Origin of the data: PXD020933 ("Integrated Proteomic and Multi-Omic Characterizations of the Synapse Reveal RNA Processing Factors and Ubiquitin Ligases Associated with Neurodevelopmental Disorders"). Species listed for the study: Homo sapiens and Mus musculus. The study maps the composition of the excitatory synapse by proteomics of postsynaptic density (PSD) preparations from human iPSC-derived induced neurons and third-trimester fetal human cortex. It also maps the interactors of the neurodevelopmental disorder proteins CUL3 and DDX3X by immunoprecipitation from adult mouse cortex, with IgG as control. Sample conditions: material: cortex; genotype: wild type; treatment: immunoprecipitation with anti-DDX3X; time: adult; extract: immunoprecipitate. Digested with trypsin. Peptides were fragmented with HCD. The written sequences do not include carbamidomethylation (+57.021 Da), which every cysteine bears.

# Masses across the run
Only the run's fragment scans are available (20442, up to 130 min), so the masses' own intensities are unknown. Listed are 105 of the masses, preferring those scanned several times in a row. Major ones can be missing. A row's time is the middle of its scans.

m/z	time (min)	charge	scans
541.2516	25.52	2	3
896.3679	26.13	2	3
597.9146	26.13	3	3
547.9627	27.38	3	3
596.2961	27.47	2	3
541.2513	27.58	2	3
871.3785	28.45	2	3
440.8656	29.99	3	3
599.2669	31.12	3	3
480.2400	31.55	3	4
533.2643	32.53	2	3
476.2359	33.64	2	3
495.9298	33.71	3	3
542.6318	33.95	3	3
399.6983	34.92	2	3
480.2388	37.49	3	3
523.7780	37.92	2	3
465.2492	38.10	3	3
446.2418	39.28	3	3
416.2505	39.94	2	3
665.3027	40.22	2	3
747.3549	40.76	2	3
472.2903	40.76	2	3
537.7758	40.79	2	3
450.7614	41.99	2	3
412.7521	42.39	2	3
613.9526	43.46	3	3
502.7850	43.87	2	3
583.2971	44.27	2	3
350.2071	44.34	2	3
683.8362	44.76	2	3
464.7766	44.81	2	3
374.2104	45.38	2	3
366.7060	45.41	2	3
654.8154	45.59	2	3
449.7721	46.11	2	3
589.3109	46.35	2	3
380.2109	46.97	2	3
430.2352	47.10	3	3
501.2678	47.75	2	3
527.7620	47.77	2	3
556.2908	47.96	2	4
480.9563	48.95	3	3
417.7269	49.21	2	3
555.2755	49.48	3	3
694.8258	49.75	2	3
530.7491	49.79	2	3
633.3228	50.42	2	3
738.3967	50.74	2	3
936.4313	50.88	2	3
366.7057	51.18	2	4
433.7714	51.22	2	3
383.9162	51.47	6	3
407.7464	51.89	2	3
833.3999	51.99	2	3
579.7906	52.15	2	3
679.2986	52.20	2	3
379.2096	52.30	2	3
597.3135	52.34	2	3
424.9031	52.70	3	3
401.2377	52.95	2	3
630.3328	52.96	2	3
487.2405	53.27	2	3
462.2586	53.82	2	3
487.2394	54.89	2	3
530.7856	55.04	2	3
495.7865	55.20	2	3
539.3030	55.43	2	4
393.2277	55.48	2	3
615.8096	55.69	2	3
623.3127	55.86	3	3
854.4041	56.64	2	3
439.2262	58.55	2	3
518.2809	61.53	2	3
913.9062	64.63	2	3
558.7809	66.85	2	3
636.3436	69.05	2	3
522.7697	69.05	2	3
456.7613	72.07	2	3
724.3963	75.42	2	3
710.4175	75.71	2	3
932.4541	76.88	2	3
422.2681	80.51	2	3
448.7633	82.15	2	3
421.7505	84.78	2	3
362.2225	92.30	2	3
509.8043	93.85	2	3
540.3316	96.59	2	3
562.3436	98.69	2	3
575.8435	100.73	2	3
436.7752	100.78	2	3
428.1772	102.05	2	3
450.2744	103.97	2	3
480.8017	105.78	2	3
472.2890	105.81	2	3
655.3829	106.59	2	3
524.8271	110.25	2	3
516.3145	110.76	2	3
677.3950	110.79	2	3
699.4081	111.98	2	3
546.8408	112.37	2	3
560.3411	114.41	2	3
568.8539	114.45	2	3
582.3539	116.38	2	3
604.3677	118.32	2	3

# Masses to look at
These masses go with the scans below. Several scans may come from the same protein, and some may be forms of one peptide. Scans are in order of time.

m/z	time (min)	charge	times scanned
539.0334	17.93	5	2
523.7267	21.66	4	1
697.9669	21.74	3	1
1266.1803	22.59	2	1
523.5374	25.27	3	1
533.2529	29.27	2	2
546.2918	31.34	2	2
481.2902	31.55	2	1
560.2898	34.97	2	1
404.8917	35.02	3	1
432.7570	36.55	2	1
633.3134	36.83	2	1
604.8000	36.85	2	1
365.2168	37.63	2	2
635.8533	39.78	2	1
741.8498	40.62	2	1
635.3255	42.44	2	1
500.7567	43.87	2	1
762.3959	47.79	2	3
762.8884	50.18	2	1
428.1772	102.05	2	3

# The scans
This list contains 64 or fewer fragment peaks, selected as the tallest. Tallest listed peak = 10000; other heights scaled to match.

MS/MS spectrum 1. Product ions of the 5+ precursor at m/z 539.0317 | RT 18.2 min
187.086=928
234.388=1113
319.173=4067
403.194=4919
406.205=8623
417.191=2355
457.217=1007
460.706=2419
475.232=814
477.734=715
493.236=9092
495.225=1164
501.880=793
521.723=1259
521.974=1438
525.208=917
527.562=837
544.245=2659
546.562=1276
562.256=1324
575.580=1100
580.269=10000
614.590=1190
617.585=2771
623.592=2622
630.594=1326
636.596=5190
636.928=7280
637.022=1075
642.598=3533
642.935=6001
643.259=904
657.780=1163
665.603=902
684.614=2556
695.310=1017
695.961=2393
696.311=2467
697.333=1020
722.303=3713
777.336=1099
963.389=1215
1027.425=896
Top candidate: GRHGSGSGHSSSYGQ(+0.98)HGSGSGWSSSSGR - 95%
Source protein: Hornerin (HRNR, Q86YZ3, Homo sapiens), a common contaminant
Labelled peaks:
319.173,y3
406.205,y4
493.236,y5
580.269,y6
696.311,b8
417.191,b9++
460.706,b10++
657.780,b14++
722.303,b15++
527.562,b16+++
546.562,b17+++
575.580,b18+++
623.592,b20+++
963.389,b21++
642.598,b21+++
475.232,y5-H2O
562.256,y6-H2O
495.225,b11-H2O++
642.935,b21+++ isotope

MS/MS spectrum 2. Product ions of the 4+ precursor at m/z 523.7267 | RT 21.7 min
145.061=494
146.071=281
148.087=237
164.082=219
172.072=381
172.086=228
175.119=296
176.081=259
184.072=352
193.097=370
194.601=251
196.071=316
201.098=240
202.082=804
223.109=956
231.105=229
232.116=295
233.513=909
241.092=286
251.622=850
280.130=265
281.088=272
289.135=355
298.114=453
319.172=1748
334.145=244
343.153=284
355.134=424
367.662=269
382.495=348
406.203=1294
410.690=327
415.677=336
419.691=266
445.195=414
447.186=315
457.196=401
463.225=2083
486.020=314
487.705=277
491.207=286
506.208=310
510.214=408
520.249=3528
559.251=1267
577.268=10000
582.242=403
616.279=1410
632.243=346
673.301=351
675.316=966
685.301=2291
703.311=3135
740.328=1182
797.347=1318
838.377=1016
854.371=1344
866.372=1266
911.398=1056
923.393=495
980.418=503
Top candidate: GSRGGSGGSYGGGGSGGGYGGGSGSR - 99%
Source protein: Keratin, type I cytoskeletal 9 (KRT9, P35527, Homo sapiens) (or a close relative), a common contaminant
Labelled peaks:
175.119,y1
319.172,y3
406.203,y4
463.225,y5
232.116,y5++
520.249,y6
577.268,y7
289.135,y7++
740.328,y8
797.347,y9
854.371,y10
911.398,y11
145.061,b2
251.622,b6++
559.251,b7
280.130,b7++
616.279,b8
703.311,b9
866.372,b10
923.393,b11
980.418,b12
194.601,y4-H2O++
223.109,y5-H2O++
491.207,y12-NH3++
685.301,b9-H2O
343.153,b9-H2O++
510.214,b13-H2O++
582.242,b15-H2O++
675.316,a9
838.377,a10
172.072,int GGG
184.072,int GGS-H2O
202.082,int GGS

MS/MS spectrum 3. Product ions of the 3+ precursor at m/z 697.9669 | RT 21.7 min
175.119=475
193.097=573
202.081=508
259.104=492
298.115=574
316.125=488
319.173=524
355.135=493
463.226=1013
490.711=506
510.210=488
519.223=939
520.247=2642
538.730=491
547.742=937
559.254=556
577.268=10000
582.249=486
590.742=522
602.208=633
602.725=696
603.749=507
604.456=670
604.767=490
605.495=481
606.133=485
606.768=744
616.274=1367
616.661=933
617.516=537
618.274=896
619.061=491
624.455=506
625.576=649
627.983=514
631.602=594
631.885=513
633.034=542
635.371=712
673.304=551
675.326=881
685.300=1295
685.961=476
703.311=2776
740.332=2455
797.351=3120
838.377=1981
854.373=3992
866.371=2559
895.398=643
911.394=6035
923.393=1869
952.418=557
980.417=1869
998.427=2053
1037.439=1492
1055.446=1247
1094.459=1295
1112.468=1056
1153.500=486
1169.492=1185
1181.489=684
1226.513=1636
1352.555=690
Same neutral mass as scan 2, at another charge and at about the same time. The peaks in common include scan 2's y3, y5, y6, y7, y8, y9, y10 and y11.
Top candidate: GSRGGSGGSYGGGGSGGGYGGGSGSR - 99%
Source protein: Keratin, type I cytoskeletal 9 (KRT9, P35527, Homo sapiens) (or a close relative), a common contaminant
Labelled peaks:
175.119,y1
319.173,y3
463.226,y5
520.247,y6
577.268,y7
740.332,y8
797.351,y9
854.373,y10
911.394,y11
998.427,y12
1055.446,y13
1112.468,y14
1169.492,y15
1226.513,y16
559.254,b7
616.274,b8
703.311,b9
866.371,b10
923.393,b11
980.417,b12
490.711,b12++
1037.439,b13
519.223,b13++
1094.459,b14
1181.489,b15
1352.555,b18
685.300,b9-H2O
538.730,b14-H2O++
582.249,b15-H2O++
838.377,a10
895.398,a11
952.418,a12
1153.500,a15
202.081,int GGS
259.104,int GGSG

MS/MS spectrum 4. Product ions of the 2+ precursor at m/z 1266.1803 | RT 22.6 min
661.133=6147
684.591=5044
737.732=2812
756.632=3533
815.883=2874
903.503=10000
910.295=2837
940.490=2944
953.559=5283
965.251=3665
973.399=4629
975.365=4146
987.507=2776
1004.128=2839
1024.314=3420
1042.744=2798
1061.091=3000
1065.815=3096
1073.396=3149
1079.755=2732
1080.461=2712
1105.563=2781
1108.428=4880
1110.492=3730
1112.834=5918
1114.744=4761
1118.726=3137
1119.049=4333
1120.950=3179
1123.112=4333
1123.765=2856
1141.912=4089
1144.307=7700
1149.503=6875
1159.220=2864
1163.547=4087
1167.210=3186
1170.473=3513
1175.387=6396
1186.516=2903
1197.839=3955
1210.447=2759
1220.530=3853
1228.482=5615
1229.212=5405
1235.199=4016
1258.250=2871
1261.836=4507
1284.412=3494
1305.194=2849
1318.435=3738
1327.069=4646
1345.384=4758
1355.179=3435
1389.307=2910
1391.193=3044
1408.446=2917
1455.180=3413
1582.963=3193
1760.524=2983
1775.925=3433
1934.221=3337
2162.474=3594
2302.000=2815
Top candidate: no peptide assigned

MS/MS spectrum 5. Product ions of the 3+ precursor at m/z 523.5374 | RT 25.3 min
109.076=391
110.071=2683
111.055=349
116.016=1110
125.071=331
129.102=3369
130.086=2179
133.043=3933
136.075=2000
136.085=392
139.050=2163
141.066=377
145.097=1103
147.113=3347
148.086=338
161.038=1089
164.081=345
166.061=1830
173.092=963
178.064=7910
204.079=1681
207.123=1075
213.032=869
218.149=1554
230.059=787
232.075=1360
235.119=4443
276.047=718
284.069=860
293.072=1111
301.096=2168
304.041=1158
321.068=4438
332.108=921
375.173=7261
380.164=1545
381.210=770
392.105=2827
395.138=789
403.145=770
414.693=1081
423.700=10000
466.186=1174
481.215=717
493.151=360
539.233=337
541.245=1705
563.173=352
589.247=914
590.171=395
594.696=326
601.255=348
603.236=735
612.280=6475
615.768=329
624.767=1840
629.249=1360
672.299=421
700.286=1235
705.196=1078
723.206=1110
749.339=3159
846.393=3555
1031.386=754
Top candidate: CCAAADP(+15.99)HECYAK - 60% or CCAAADPH(+15.99)ECYAK - 15%
The fragments leave the site open.
Source protein: Albumin (ALB, P02768, Homo sapiens), if the peptide is right
Labelled peaks (best match):
147.113,y1
218.149,y2
381.210,y3
541.245,y4
589.247,y10++
624.767,y11++
321.068,b2
392.105,b3
594.696,b10++
129.102,y1-H2O
130.086,y1-NH3
615.768,y11-H2O++
133.043,a1
293.072,a2
395.138,int CYA
110.071,Imm-H
136.075,Imm-Y

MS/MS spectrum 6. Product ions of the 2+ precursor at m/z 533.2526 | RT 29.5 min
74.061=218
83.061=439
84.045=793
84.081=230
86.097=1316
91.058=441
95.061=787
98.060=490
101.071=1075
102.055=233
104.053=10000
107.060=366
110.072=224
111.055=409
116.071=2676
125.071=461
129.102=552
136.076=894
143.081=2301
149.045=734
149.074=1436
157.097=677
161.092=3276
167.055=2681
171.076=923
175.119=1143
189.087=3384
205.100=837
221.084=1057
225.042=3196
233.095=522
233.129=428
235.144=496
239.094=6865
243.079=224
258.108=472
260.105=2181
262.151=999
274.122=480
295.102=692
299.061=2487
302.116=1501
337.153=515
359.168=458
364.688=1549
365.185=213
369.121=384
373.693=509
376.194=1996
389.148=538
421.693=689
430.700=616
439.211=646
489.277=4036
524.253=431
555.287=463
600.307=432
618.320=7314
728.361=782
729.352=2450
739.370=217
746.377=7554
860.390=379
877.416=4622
Top candidate: STMQELNSR - 99%
Source protein: Keratin, type I cytoskeletal 9 (KRT9, P35527, Homo sapiens) (or a close relative), a common contaminant
Labelled peaks:
175.119,y1
262.151,y2
376.194,y3
489.277,y4
618.320,y5
746.377,y6
373.693,y6++
877.416,y7
439.211,y7++
189.087,b2
359.168,y3-NH3
600.307,y5-H2O
728.361,y6-H2O
729.352,y6-NH3
364.688,y6-H2O++
860.390,y7-NH3
430.700,y7-NH3++
171.076,b2-H2O
302.116,b3-H2O
161.092,a2
524.253,p-H2O++
205.100,int TM-CO
233.095,int TM
258.108,int QE
260.105,int MQ
389.148,int MQE
74.061,Imm-T
84.045,Imm-E-H2O
86.097,Imm-L/I
101.071,Imm-Q
102.055,Imm-E
104.053,Imm-M

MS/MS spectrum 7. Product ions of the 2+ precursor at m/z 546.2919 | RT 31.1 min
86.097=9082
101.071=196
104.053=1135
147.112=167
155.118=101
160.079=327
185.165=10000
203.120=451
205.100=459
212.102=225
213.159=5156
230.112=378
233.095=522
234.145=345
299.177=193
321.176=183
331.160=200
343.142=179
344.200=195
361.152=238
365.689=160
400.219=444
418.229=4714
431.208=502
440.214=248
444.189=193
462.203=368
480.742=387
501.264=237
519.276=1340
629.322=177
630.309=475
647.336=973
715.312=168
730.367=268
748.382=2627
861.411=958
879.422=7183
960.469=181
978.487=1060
Top candidate: IVMTQTPSSK - 99%
Labelled peaks:
147.112,y1
234.145,y2
321.176,y3
418.229,y4
519.276,y5
647.336,y6
748.382,y7
879.422,y8
440.214,y8++
978.487,y9
213.159,b2
344.200,b3
400.219,y4-H2O
501.264,y5-H2O
629.322,y6-H2O
630.309,y6-NH3
730.367,y7-H2O
365.689,y7-H2O++
861.411,y8-H2O
431.208,y8-H2O++
480.742,y9-H2O++
185.165,a2
205.100,int MT-CO
212.102,int TQ-H2O
230.112,int TQ
233.095,int MT
331.160,int TQT
343.142,int MTQ-H2O
361.152,int MTQ
462.203,int MTQT
86.097,Imm-L/I
101.071,Imm-Q
104.053,Imm-M

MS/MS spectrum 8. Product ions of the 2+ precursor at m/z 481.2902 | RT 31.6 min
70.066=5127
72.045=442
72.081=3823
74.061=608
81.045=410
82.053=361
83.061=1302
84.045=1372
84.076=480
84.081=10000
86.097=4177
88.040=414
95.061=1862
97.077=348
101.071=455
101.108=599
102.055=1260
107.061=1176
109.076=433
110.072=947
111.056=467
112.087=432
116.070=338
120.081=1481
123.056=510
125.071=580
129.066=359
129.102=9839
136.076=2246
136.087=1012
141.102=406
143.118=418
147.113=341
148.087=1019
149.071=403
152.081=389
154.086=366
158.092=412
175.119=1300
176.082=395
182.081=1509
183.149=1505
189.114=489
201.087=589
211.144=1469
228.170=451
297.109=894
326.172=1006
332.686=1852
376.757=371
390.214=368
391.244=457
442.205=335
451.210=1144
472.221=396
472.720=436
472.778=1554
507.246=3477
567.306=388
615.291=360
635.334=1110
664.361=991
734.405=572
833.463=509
Top candidate: KVVKN(+0.98)TSGK - 40% or KVVILM(+15.99)DK - 10%
The evidence is split between these peptides.
Source protein: Rho-associated protein kinase 1 (Rock1, P70335, Mus musculus), if the peptide is right
Labelled peaks (best match):
147.113,y1
507.246,y5
635.334,y6
734.405,y7
833.463,y8
228.170,b2
129.102,y1-H2O
211.144,b2-NH3
101.108,a1
472.778,p-NH3++
72.081,Imm-V
74.061,Imm-T
84.081,Imm-K-NH3

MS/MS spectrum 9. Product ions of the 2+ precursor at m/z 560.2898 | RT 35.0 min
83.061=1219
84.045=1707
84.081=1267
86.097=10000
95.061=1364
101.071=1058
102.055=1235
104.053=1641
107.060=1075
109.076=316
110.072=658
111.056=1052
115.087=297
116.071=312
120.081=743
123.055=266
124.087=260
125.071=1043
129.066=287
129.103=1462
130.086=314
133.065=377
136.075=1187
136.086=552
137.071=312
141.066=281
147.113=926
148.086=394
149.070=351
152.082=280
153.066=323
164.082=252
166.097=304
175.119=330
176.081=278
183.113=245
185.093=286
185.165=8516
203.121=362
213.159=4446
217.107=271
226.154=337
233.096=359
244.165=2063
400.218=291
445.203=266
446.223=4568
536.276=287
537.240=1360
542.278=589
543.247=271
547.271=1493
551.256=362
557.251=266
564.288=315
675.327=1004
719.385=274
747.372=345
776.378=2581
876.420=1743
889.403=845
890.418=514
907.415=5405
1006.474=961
Top candidate: IVMTQTPS(+27.99)SK - 45% or IVMTQTPSS(+27.99)K - 45%
The fragments leave the site open.
Labelled peaks (best match):
147.113,y1
446.223,y4
547.271,y5
675.327,y6
776.378,y7
907.415,y8
1006.474,y9
213.159,b2
129.103,y1-H2O
130.086,y1-NH3
889.403,y8-H2O
445.203,y8-H2O++
185.165,a2
233.096,int MT
84.045,Imm-Q-NH3
84.081,Imm-K-NH3
86.097,Imm-L/I
101.071,Imm-Q
104.053,Imm-M

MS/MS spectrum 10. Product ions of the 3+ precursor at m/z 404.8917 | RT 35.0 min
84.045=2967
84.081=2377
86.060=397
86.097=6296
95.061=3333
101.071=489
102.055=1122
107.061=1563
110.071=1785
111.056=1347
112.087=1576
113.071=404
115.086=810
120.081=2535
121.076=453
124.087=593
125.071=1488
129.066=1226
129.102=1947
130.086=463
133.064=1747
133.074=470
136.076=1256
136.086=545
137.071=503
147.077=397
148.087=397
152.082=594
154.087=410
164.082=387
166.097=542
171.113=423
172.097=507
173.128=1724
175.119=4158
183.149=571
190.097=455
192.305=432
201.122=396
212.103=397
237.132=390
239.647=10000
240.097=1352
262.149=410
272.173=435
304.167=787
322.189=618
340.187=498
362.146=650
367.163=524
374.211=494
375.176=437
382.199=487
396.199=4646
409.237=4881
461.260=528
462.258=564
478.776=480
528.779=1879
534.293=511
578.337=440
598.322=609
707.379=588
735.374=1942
Top candidate: (-17.03)-QQRPLEFRR - 90%
Source protein: Myeloid leukemia factor 2 (Mlf2, Q99KX1, Mus musculus)
Labelled peaks:
175.119,y1
239.647,y3++
304.167,y4++
409.237,y6++
240.097,b2
396.199,b3
735.374,b6
461.260,y3-NH3
478.776,y7-NH3++
84.045,a1
212.103,a2
707.379,a6
340.187,int PLE
86.097,Imm-L/I
101.071,Imm-Q
102.055,Imm-E
112.087,Imm-R-NH3
120.081,Imm-F

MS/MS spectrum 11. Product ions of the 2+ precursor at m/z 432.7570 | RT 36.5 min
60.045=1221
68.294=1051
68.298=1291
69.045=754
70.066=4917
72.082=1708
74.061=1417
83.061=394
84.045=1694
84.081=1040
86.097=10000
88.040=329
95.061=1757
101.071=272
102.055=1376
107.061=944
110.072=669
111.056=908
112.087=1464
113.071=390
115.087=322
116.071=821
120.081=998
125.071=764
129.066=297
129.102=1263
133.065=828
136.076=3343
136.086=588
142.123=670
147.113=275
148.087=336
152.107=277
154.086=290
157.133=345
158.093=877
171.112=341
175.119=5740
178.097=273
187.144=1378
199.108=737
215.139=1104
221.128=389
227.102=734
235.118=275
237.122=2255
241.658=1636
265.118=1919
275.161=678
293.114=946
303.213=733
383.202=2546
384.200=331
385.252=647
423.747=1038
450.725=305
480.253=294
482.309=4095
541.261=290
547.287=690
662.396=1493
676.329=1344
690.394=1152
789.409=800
Top candidate: PERPPIR - 65%
Source protein: Serine/threonine-protein phosphatase 2A regulatory subunit B'' subunit delta (Ppp2r3d, Q9Z176, Mus musculus), if the peptide is right
Labelled peaks:
175.119,y1
385.252,y3
482.309,y4
241.658,y4++
227.102,b2
383.202,b3
480.253,b4
690.394,b6
158.093,y1-NH3
199.108,a2
662.396,a6
423.747,p-H2O++
70.066,Imm-P
84.045,Imm-E-H2O
86.097,Imm-L/I
102.055,Imm-E
112.087,Imm-R-NH3

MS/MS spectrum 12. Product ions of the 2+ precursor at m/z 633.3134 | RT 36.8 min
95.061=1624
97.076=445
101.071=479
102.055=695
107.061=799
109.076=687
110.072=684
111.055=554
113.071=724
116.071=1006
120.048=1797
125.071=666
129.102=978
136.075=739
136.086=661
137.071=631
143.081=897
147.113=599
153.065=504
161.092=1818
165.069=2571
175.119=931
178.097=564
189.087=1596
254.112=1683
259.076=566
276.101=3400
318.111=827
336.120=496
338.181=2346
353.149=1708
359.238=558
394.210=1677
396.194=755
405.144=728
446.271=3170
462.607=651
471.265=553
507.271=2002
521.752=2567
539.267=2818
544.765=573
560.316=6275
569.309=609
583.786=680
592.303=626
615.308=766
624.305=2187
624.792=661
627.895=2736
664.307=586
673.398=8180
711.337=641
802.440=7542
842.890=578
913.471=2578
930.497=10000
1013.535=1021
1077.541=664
Compared with scan 6, this peptide measures about 200.12 Da heavier. Shared peaks include scan 6's b2. Moved by the same mass, divided by the ion's charge: that scan's y7 to 1077.541 (y9 here), y7++ to 539.267 (y9++ here).
Top candidate: STM(+15.99)QELNSRLA - 99%
Source protein: Keratin, type I cytoskeletal 9 (KRT9, P35527, Homo sapiens) (or a close relative), a common contaminant
Labelled peaks:
359.238,y3
446.271,y4
560.316,y5
673.398,y6
802.440,y7
930.497,y8
1077.541,y9
539.267,y9++
189.087,b2
336.120,b3
913.471,y8-NH3
1013.535,y9-CH4SO
507.271,y9-CH4SO++
318.111,b3-H2O
161.092,a2
624.305,p-H2O++
624.792,p-NH3++
276.101,int M(+15.99)Q
405.144,int M(+15.99)QE
471.265,int LNSR
101.071,Imm-Q
102.055,Imm-E

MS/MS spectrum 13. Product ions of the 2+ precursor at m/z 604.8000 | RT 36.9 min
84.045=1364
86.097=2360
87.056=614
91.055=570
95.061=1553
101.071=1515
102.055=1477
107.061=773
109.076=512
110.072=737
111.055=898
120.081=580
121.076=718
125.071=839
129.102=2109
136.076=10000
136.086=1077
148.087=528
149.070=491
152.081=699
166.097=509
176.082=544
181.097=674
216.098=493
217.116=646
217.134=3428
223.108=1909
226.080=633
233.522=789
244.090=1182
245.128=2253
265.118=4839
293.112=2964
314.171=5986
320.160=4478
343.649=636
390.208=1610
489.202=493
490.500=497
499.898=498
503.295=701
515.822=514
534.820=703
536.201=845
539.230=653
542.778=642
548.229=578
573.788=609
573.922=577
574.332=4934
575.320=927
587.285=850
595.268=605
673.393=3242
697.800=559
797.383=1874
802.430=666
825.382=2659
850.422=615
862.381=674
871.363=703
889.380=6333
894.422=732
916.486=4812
Top candidate: YENEVALRQS - 99%
Source protein: Keratin, type I cytoskeletal 10 (KRT10, P13645, Homo sapiens) (or a close relative), a common contaminant
Labelled peaks:
390.208,y3
503.295,y4
574.332,y5
673.393,y6
802.430,y7
916.486,y8
293.112,b2
536.201,b4
216.098,y2-H2O
265.118,a2
84.045,Imm-E-H2O
86.097,Imm-L/I
87.056,Imm-N
101.071,Imm-Q
102.055,Imm-E
136.076,Imm-Y

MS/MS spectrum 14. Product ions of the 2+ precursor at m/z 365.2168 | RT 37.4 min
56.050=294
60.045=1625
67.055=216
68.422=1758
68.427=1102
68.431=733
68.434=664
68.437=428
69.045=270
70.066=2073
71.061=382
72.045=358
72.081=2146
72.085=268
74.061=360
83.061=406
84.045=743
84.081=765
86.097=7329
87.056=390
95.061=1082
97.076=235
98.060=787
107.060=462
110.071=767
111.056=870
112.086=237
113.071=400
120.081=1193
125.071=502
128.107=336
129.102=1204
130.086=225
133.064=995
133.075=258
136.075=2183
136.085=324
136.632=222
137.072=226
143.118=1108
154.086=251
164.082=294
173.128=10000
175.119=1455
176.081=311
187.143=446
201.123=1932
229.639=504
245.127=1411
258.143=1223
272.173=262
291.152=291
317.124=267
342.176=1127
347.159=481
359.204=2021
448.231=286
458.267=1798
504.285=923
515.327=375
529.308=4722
Top candidate: SLAVSPR - 95%
Source protein: Isoform 3 of Intraflagellar transport protein 20 homolog (IFT20, Q8IY31-3, Homo sapiens)
Labelled peaks:
175.119,y1
272.173,y2
359.204,y3
229.639,y4++
529.308,y5
201.123,b2
342.176,y3-NH3
60.045,a1
173.128,a2
258.143,int AVS
70.066,Imm-P
72.081,Imm-V
86.097,Imm-L/I
112.086,Imm-R-NH3

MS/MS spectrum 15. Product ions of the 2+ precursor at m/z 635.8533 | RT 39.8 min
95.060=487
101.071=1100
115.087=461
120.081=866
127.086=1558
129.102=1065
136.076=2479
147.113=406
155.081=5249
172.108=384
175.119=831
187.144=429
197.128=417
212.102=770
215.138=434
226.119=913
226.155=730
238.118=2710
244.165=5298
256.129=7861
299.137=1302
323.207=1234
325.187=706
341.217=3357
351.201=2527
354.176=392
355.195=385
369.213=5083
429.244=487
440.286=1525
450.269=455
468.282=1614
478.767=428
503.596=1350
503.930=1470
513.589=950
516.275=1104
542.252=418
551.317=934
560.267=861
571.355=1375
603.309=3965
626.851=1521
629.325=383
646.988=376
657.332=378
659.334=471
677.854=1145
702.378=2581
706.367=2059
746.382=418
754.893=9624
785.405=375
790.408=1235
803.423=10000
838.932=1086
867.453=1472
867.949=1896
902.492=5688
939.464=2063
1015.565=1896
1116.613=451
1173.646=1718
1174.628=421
Top candidate: SAPLVETSTPLR - 60% or SAPLVTESTPLR - 10%
These differ by one swap of neighbours.
Source protein: ProSAAS (Pcsk1n, Q9QXV0, Mus musculus), if the peptide is right
Labelled peaks (best match):
175.119,y1
803.423,y7
902.492,y8
256.129,b3
369.213,b4
468.282,b5
785.405,b8
238.118,b3-H2O
351.201,b4-H2O
450.269,b5-H2O
341.217,a4
440.286,a5
626.851,p-H2O++

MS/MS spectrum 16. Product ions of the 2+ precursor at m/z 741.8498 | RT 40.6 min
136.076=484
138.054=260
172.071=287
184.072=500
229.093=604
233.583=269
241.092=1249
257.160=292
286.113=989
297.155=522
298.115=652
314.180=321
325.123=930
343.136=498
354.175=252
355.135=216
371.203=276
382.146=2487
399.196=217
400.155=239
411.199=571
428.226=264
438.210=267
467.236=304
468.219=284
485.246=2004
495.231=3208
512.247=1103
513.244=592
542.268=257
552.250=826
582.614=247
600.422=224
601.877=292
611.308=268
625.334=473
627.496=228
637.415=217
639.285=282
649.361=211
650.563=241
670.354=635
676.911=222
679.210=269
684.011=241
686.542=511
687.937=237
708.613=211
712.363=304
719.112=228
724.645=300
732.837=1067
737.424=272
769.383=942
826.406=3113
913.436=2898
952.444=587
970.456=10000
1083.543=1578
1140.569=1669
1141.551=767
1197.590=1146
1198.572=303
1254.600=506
Top candidate: unassigned

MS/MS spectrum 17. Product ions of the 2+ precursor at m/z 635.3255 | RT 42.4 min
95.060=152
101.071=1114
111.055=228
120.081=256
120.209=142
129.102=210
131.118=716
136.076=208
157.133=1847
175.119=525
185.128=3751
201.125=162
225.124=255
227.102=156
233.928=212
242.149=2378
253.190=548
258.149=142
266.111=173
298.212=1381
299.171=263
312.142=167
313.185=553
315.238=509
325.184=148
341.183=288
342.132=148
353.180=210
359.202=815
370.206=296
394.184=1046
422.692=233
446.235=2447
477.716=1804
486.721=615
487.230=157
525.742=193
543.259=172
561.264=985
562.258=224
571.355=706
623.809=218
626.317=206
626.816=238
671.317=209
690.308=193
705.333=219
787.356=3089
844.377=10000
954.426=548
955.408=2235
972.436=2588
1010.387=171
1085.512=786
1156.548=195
Top candidate: LAIQGPEDSPSR - 99%
Source protein: Myeloid leukemia factor 2 (Mlf2, Q99KX1, Mus musculus)
Labelled peaks:
175.119,y1
359.202,y3
446.235,y4
561.264,y5
690.308,y6
787.356,y7
394.184,y7++
844.377,y8
422.692,y8++
972.436,y9
486.721,y9++
1085.512,y10
543.259,y10++
1156.548,y11
185.128,b2
298.212,b3
954.426,y9-H2O
955.408,y9-NH3
477.716,y9-H2O++
157.133,a2
626.317,p-H2O++
626.816,p-NH3++
227.102,int PE
242.149,int IQ
299.171,int IQG
313.185,int AIQ
342.132,int PED
370.206,int AIQG
101.071,Imm-Q

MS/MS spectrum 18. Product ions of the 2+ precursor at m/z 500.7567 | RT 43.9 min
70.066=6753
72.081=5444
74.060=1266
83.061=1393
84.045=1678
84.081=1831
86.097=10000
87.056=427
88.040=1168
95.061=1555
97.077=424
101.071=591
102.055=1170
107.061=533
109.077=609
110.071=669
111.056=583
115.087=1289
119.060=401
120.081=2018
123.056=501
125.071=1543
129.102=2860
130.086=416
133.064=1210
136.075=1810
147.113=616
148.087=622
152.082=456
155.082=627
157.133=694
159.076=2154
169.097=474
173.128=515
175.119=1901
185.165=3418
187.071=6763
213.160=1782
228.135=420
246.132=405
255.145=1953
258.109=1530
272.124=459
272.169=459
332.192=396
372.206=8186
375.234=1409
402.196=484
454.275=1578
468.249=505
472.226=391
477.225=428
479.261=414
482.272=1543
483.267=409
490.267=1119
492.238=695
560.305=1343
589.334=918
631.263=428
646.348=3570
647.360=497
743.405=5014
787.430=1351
Top candidate: no confident match

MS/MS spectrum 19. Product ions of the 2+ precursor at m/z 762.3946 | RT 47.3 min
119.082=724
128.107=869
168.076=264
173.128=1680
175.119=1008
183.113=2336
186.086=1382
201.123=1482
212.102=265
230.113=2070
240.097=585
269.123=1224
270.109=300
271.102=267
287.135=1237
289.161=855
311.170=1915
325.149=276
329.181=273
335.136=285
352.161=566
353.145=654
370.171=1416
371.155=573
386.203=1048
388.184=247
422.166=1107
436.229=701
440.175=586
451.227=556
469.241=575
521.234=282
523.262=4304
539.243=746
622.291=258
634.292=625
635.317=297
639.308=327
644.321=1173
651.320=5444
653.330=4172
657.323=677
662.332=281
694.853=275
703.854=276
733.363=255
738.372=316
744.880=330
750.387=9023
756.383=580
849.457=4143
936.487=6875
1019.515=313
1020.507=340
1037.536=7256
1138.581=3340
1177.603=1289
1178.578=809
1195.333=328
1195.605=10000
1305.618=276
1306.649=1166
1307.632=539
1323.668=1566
Top candidate: VTQGTTSVVQSFNR - 99%
Labelled peaks:
175.119,y1
289.161,y2
436.229,y3
523.262,y4
651.320,y5
750.387,y6
849.457,y7
936.487,y8
1037.536,y9
1138.581,y10
1195.605,y11
1323.668,y12
662.332,y12++
201.123,b2
329.181,b3
386.203,b4
634.292,y5-NH3
733.363,y6-NH3
1019.515,y9-H2O
1020.507,y9-NH3
1177.603,y11-H2O
1178.578,y11-NH3
653.330,y12-H2O++
703.854,y13-H2O++
183.113,b2-H2O
311.170,b3-H2O
469.241,b5-H2O
657.323,b7-H2O
756.383,b8-H2O
173.128,a2
186.086,int QG
212.102,int TQ-H2O
230.113,int TQ
269.123,int TQG-H2O
287.135,int TQG
388.184,int TQGT

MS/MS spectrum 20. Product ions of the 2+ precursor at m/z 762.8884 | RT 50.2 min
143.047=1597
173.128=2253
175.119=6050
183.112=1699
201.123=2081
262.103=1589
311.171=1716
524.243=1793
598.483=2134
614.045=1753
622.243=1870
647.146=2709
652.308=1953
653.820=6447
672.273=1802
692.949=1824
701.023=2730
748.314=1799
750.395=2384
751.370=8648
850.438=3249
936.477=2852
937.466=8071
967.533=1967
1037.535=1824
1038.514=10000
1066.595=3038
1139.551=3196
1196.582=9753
Against scan 19, the neutral mass is about 0.99 Da heavier. Recurring here: scan 19's b2 and y1. Moved by the same mass: that scan's y4 to 524.243, y5 to 652.308, y6 to 751.370, y7 to 850.438, y8 to 937.466.
Top candidate: VTQGTTSVVQSFN(+0.98)R - 98%
Labelled peaks:
175.119,y1
524.243,y4
652.308,y5
751.370,y6
850.438,y7
937.466,y8
1038.514,y9
1139.551,y10
1196.582,y11
201.123,b2
653.820,y12-H2O++
183.112,b2-H2O
311.171,b3-H2O
173.128,a2

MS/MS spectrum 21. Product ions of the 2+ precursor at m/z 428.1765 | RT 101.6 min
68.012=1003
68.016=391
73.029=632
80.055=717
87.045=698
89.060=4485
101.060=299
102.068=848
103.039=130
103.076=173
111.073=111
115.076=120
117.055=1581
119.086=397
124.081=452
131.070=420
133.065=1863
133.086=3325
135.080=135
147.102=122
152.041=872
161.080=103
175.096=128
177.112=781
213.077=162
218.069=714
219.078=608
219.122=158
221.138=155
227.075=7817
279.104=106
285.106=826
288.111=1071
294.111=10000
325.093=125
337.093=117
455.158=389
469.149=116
Top candidate: unassigned

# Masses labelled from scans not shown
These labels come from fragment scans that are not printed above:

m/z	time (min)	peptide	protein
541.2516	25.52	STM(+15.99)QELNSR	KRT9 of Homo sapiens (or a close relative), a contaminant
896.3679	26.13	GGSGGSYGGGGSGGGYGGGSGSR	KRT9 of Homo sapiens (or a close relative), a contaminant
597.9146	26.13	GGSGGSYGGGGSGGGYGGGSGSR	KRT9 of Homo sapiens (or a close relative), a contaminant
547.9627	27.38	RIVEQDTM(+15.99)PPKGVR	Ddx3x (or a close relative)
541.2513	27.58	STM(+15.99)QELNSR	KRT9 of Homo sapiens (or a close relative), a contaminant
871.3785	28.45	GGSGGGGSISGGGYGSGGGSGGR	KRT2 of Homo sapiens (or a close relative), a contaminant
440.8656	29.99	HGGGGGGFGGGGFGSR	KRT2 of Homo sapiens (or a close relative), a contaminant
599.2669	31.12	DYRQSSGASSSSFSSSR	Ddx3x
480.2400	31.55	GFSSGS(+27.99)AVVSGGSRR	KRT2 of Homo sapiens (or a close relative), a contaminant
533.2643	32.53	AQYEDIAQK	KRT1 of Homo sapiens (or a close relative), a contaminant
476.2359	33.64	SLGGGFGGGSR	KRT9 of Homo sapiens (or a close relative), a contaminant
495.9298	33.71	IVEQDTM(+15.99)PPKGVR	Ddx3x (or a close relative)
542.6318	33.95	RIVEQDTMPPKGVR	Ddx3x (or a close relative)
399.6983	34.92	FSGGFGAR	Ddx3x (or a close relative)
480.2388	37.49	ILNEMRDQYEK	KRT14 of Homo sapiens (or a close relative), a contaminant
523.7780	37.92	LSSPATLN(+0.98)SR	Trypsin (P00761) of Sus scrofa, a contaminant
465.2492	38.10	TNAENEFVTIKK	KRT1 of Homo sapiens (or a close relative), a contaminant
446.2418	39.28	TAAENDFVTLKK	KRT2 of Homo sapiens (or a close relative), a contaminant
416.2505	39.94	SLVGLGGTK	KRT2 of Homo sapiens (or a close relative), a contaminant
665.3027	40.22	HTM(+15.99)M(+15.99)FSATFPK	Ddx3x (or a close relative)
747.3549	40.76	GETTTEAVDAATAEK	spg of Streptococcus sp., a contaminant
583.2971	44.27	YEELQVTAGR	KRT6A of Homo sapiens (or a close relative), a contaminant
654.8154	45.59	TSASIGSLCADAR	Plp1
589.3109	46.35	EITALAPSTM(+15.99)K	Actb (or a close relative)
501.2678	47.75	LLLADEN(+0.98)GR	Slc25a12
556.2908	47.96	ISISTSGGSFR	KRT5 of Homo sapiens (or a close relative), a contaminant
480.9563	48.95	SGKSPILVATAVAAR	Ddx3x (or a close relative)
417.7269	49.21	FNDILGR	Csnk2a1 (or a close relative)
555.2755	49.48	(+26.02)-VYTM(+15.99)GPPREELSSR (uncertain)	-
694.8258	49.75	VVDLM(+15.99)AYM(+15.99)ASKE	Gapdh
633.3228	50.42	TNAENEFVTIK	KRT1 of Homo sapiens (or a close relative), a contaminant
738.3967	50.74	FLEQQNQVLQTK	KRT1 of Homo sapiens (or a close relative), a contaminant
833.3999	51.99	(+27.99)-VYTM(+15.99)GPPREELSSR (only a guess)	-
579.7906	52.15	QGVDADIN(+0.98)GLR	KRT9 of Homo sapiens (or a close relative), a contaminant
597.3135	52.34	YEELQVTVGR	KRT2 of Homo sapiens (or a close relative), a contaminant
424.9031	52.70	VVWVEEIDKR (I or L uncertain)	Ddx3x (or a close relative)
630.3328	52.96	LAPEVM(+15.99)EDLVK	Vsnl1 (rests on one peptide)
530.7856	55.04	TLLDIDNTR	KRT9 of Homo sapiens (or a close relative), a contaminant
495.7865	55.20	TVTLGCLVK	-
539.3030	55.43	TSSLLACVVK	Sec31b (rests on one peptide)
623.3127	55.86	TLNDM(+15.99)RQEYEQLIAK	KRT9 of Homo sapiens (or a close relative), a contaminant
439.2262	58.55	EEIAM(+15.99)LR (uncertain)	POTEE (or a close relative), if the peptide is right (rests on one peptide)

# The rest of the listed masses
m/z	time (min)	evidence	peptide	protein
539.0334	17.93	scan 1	GRHGSGSGHSSSYGQ(+0.98)HGSGSGWSSSSGR	HRNR of Homo sapiens, a contaminant
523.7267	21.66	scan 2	GSRGGSGGSYGGGGSGGGYGGGSGSR	KRT9 of Homo sapiens (or a close relative), a contaminant
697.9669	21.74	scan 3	GSRGGSGGSYGGGGSGGGYGGGSGSR	KRT9 of Homo sapiens (or a close relative), a contaminant
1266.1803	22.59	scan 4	unlabelled	-
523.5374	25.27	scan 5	CCAAADP(+15.99)HECYAK (uncertain)	ALB, if the peptide is right
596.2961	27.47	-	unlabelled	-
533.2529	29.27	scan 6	STMQELNSR	KRT9 of Homo sapiens (or a close relative), a contaminant
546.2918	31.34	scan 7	IVMTQTPSSK	-
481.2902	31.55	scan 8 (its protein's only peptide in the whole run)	KVVKN(+0.98)TSGK (only a guess)	Rock1, if the peptide is right (rests on one peptide)
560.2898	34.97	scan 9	IVMTQTPS(+27.99)SK (site uncertain)	-
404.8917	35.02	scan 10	(-17.03)-QQRPLEFRR	Mlf2
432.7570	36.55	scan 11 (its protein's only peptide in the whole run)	PERPPIR (uncertain)	Ppp2r3d, if the peptide is right (rests on one peptide)
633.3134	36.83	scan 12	STM(+15.99)QELNSRLA	KRT9 of Homo sapiens (or a close relative), a contaminant
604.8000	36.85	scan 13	YENEVALRQS	KRT10 of Homo sapiens (or a close relative), a contaminant
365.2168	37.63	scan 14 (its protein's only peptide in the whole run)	SLAVSPR	IFT20 (rests on one peptide)
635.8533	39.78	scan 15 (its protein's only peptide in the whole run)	SAPLVETSTPLR (uncertain)	Pcsk1n, if the peptide is right (rests on one peptide)
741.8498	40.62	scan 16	unlabelled	-
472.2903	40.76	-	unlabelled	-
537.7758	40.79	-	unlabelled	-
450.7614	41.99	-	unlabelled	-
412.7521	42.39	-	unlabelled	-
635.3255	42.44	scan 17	LAIQGPEDSPSR	Mlf2
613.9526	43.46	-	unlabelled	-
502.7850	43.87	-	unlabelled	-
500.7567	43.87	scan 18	unlabelled	-
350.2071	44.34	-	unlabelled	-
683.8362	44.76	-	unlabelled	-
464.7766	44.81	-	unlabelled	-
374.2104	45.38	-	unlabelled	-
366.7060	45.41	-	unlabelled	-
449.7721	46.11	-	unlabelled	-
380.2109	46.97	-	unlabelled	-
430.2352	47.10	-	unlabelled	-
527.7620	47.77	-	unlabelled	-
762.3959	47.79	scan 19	VTQGTTSVVQSFNR	-
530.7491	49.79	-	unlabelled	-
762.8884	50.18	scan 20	VTQGTTSVVQSFN(+0.98)R	-
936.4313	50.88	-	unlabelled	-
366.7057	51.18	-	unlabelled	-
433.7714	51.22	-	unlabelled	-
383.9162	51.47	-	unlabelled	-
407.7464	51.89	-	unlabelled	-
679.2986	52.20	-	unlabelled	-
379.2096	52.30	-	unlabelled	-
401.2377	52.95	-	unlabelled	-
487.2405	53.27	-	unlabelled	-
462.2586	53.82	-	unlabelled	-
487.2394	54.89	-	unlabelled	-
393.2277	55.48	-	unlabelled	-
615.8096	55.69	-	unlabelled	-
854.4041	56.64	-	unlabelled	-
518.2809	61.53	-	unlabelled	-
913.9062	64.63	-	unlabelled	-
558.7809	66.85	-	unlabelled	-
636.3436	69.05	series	likely an ethoxylated polymer, one of a series 44.026 Da apart in neutral mass	-
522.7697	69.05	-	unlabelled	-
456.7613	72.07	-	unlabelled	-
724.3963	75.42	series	likely an ethoxylated polymer, one of a series 44.026 Da apart in neutral mass	-
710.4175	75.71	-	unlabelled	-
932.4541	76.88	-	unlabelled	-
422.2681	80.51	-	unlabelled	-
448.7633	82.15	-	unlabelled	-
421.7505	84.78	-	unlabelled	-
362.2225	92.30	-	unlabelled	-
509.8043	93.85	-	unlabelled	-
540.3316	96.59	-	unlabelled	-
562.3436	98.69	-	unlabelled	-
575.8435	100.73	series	likely an ethoxylated polymer, one of a series 44.026 Da apart in neutral mass	-
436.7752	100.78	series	likely an ethoxylated polymer, one of a series 44.026 Da apart in neutral mass	-
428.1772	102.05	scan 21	unlabelled	-
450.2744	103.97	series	likely an ethoxylated polymer, one of a series 44.026 Da apart in neutral mass	-
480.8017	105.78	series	likely an ethoxylated polymer, one of a series 44.026 Da apart in neutral mass	-
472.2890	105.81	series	likely an ethoxylated polymer, one of a series 44.026 Da apart in neutral mass	-
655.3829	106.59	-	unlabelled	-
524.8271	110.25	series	likely an ethoxylated polymer, one of a series 44.026 Da apart in neutral mass	-
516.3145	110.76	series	likely an ethoxylated polymer, one of a series 44.026 Da apart in neutral mass	-
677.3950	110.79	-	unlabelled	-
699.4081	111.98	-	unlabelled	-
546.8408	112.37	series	likely an ethoxylated polymer, one of a series 44.026 Da apart in neutral mass	-
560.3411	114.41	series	likely an ethoxylated polymer, one of a series 44.026 Da apart in neutral mass	-
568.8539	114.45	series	likely an ethoxylated polymer, one of a series 44.026 Da apart in neutral mass	-
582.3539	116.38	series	likely an ethoxylated polymer, one of a series 44.026 Da apart in neutral mass	-
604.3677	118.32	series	likely an ethoxylated polymer, one of a series 44.026 Da apart in neutral mass	-

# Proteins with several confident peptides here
- Scans 2, 3, 6 and 12: 3 peptides of Keratin, type I cytoskeletal 9 (KRT9, P35527, Homo sapiens), a common contaminant. These scans cover residues 155-165 and 488-513 of its 623 residues.
- Scans 10 and 17: 2 peptides of Myeloid leukemia factor 2 (Mlf2, Q99KX1, Mus musculus). These scans cover residues 204-212 and 229-240 of its 247 residues.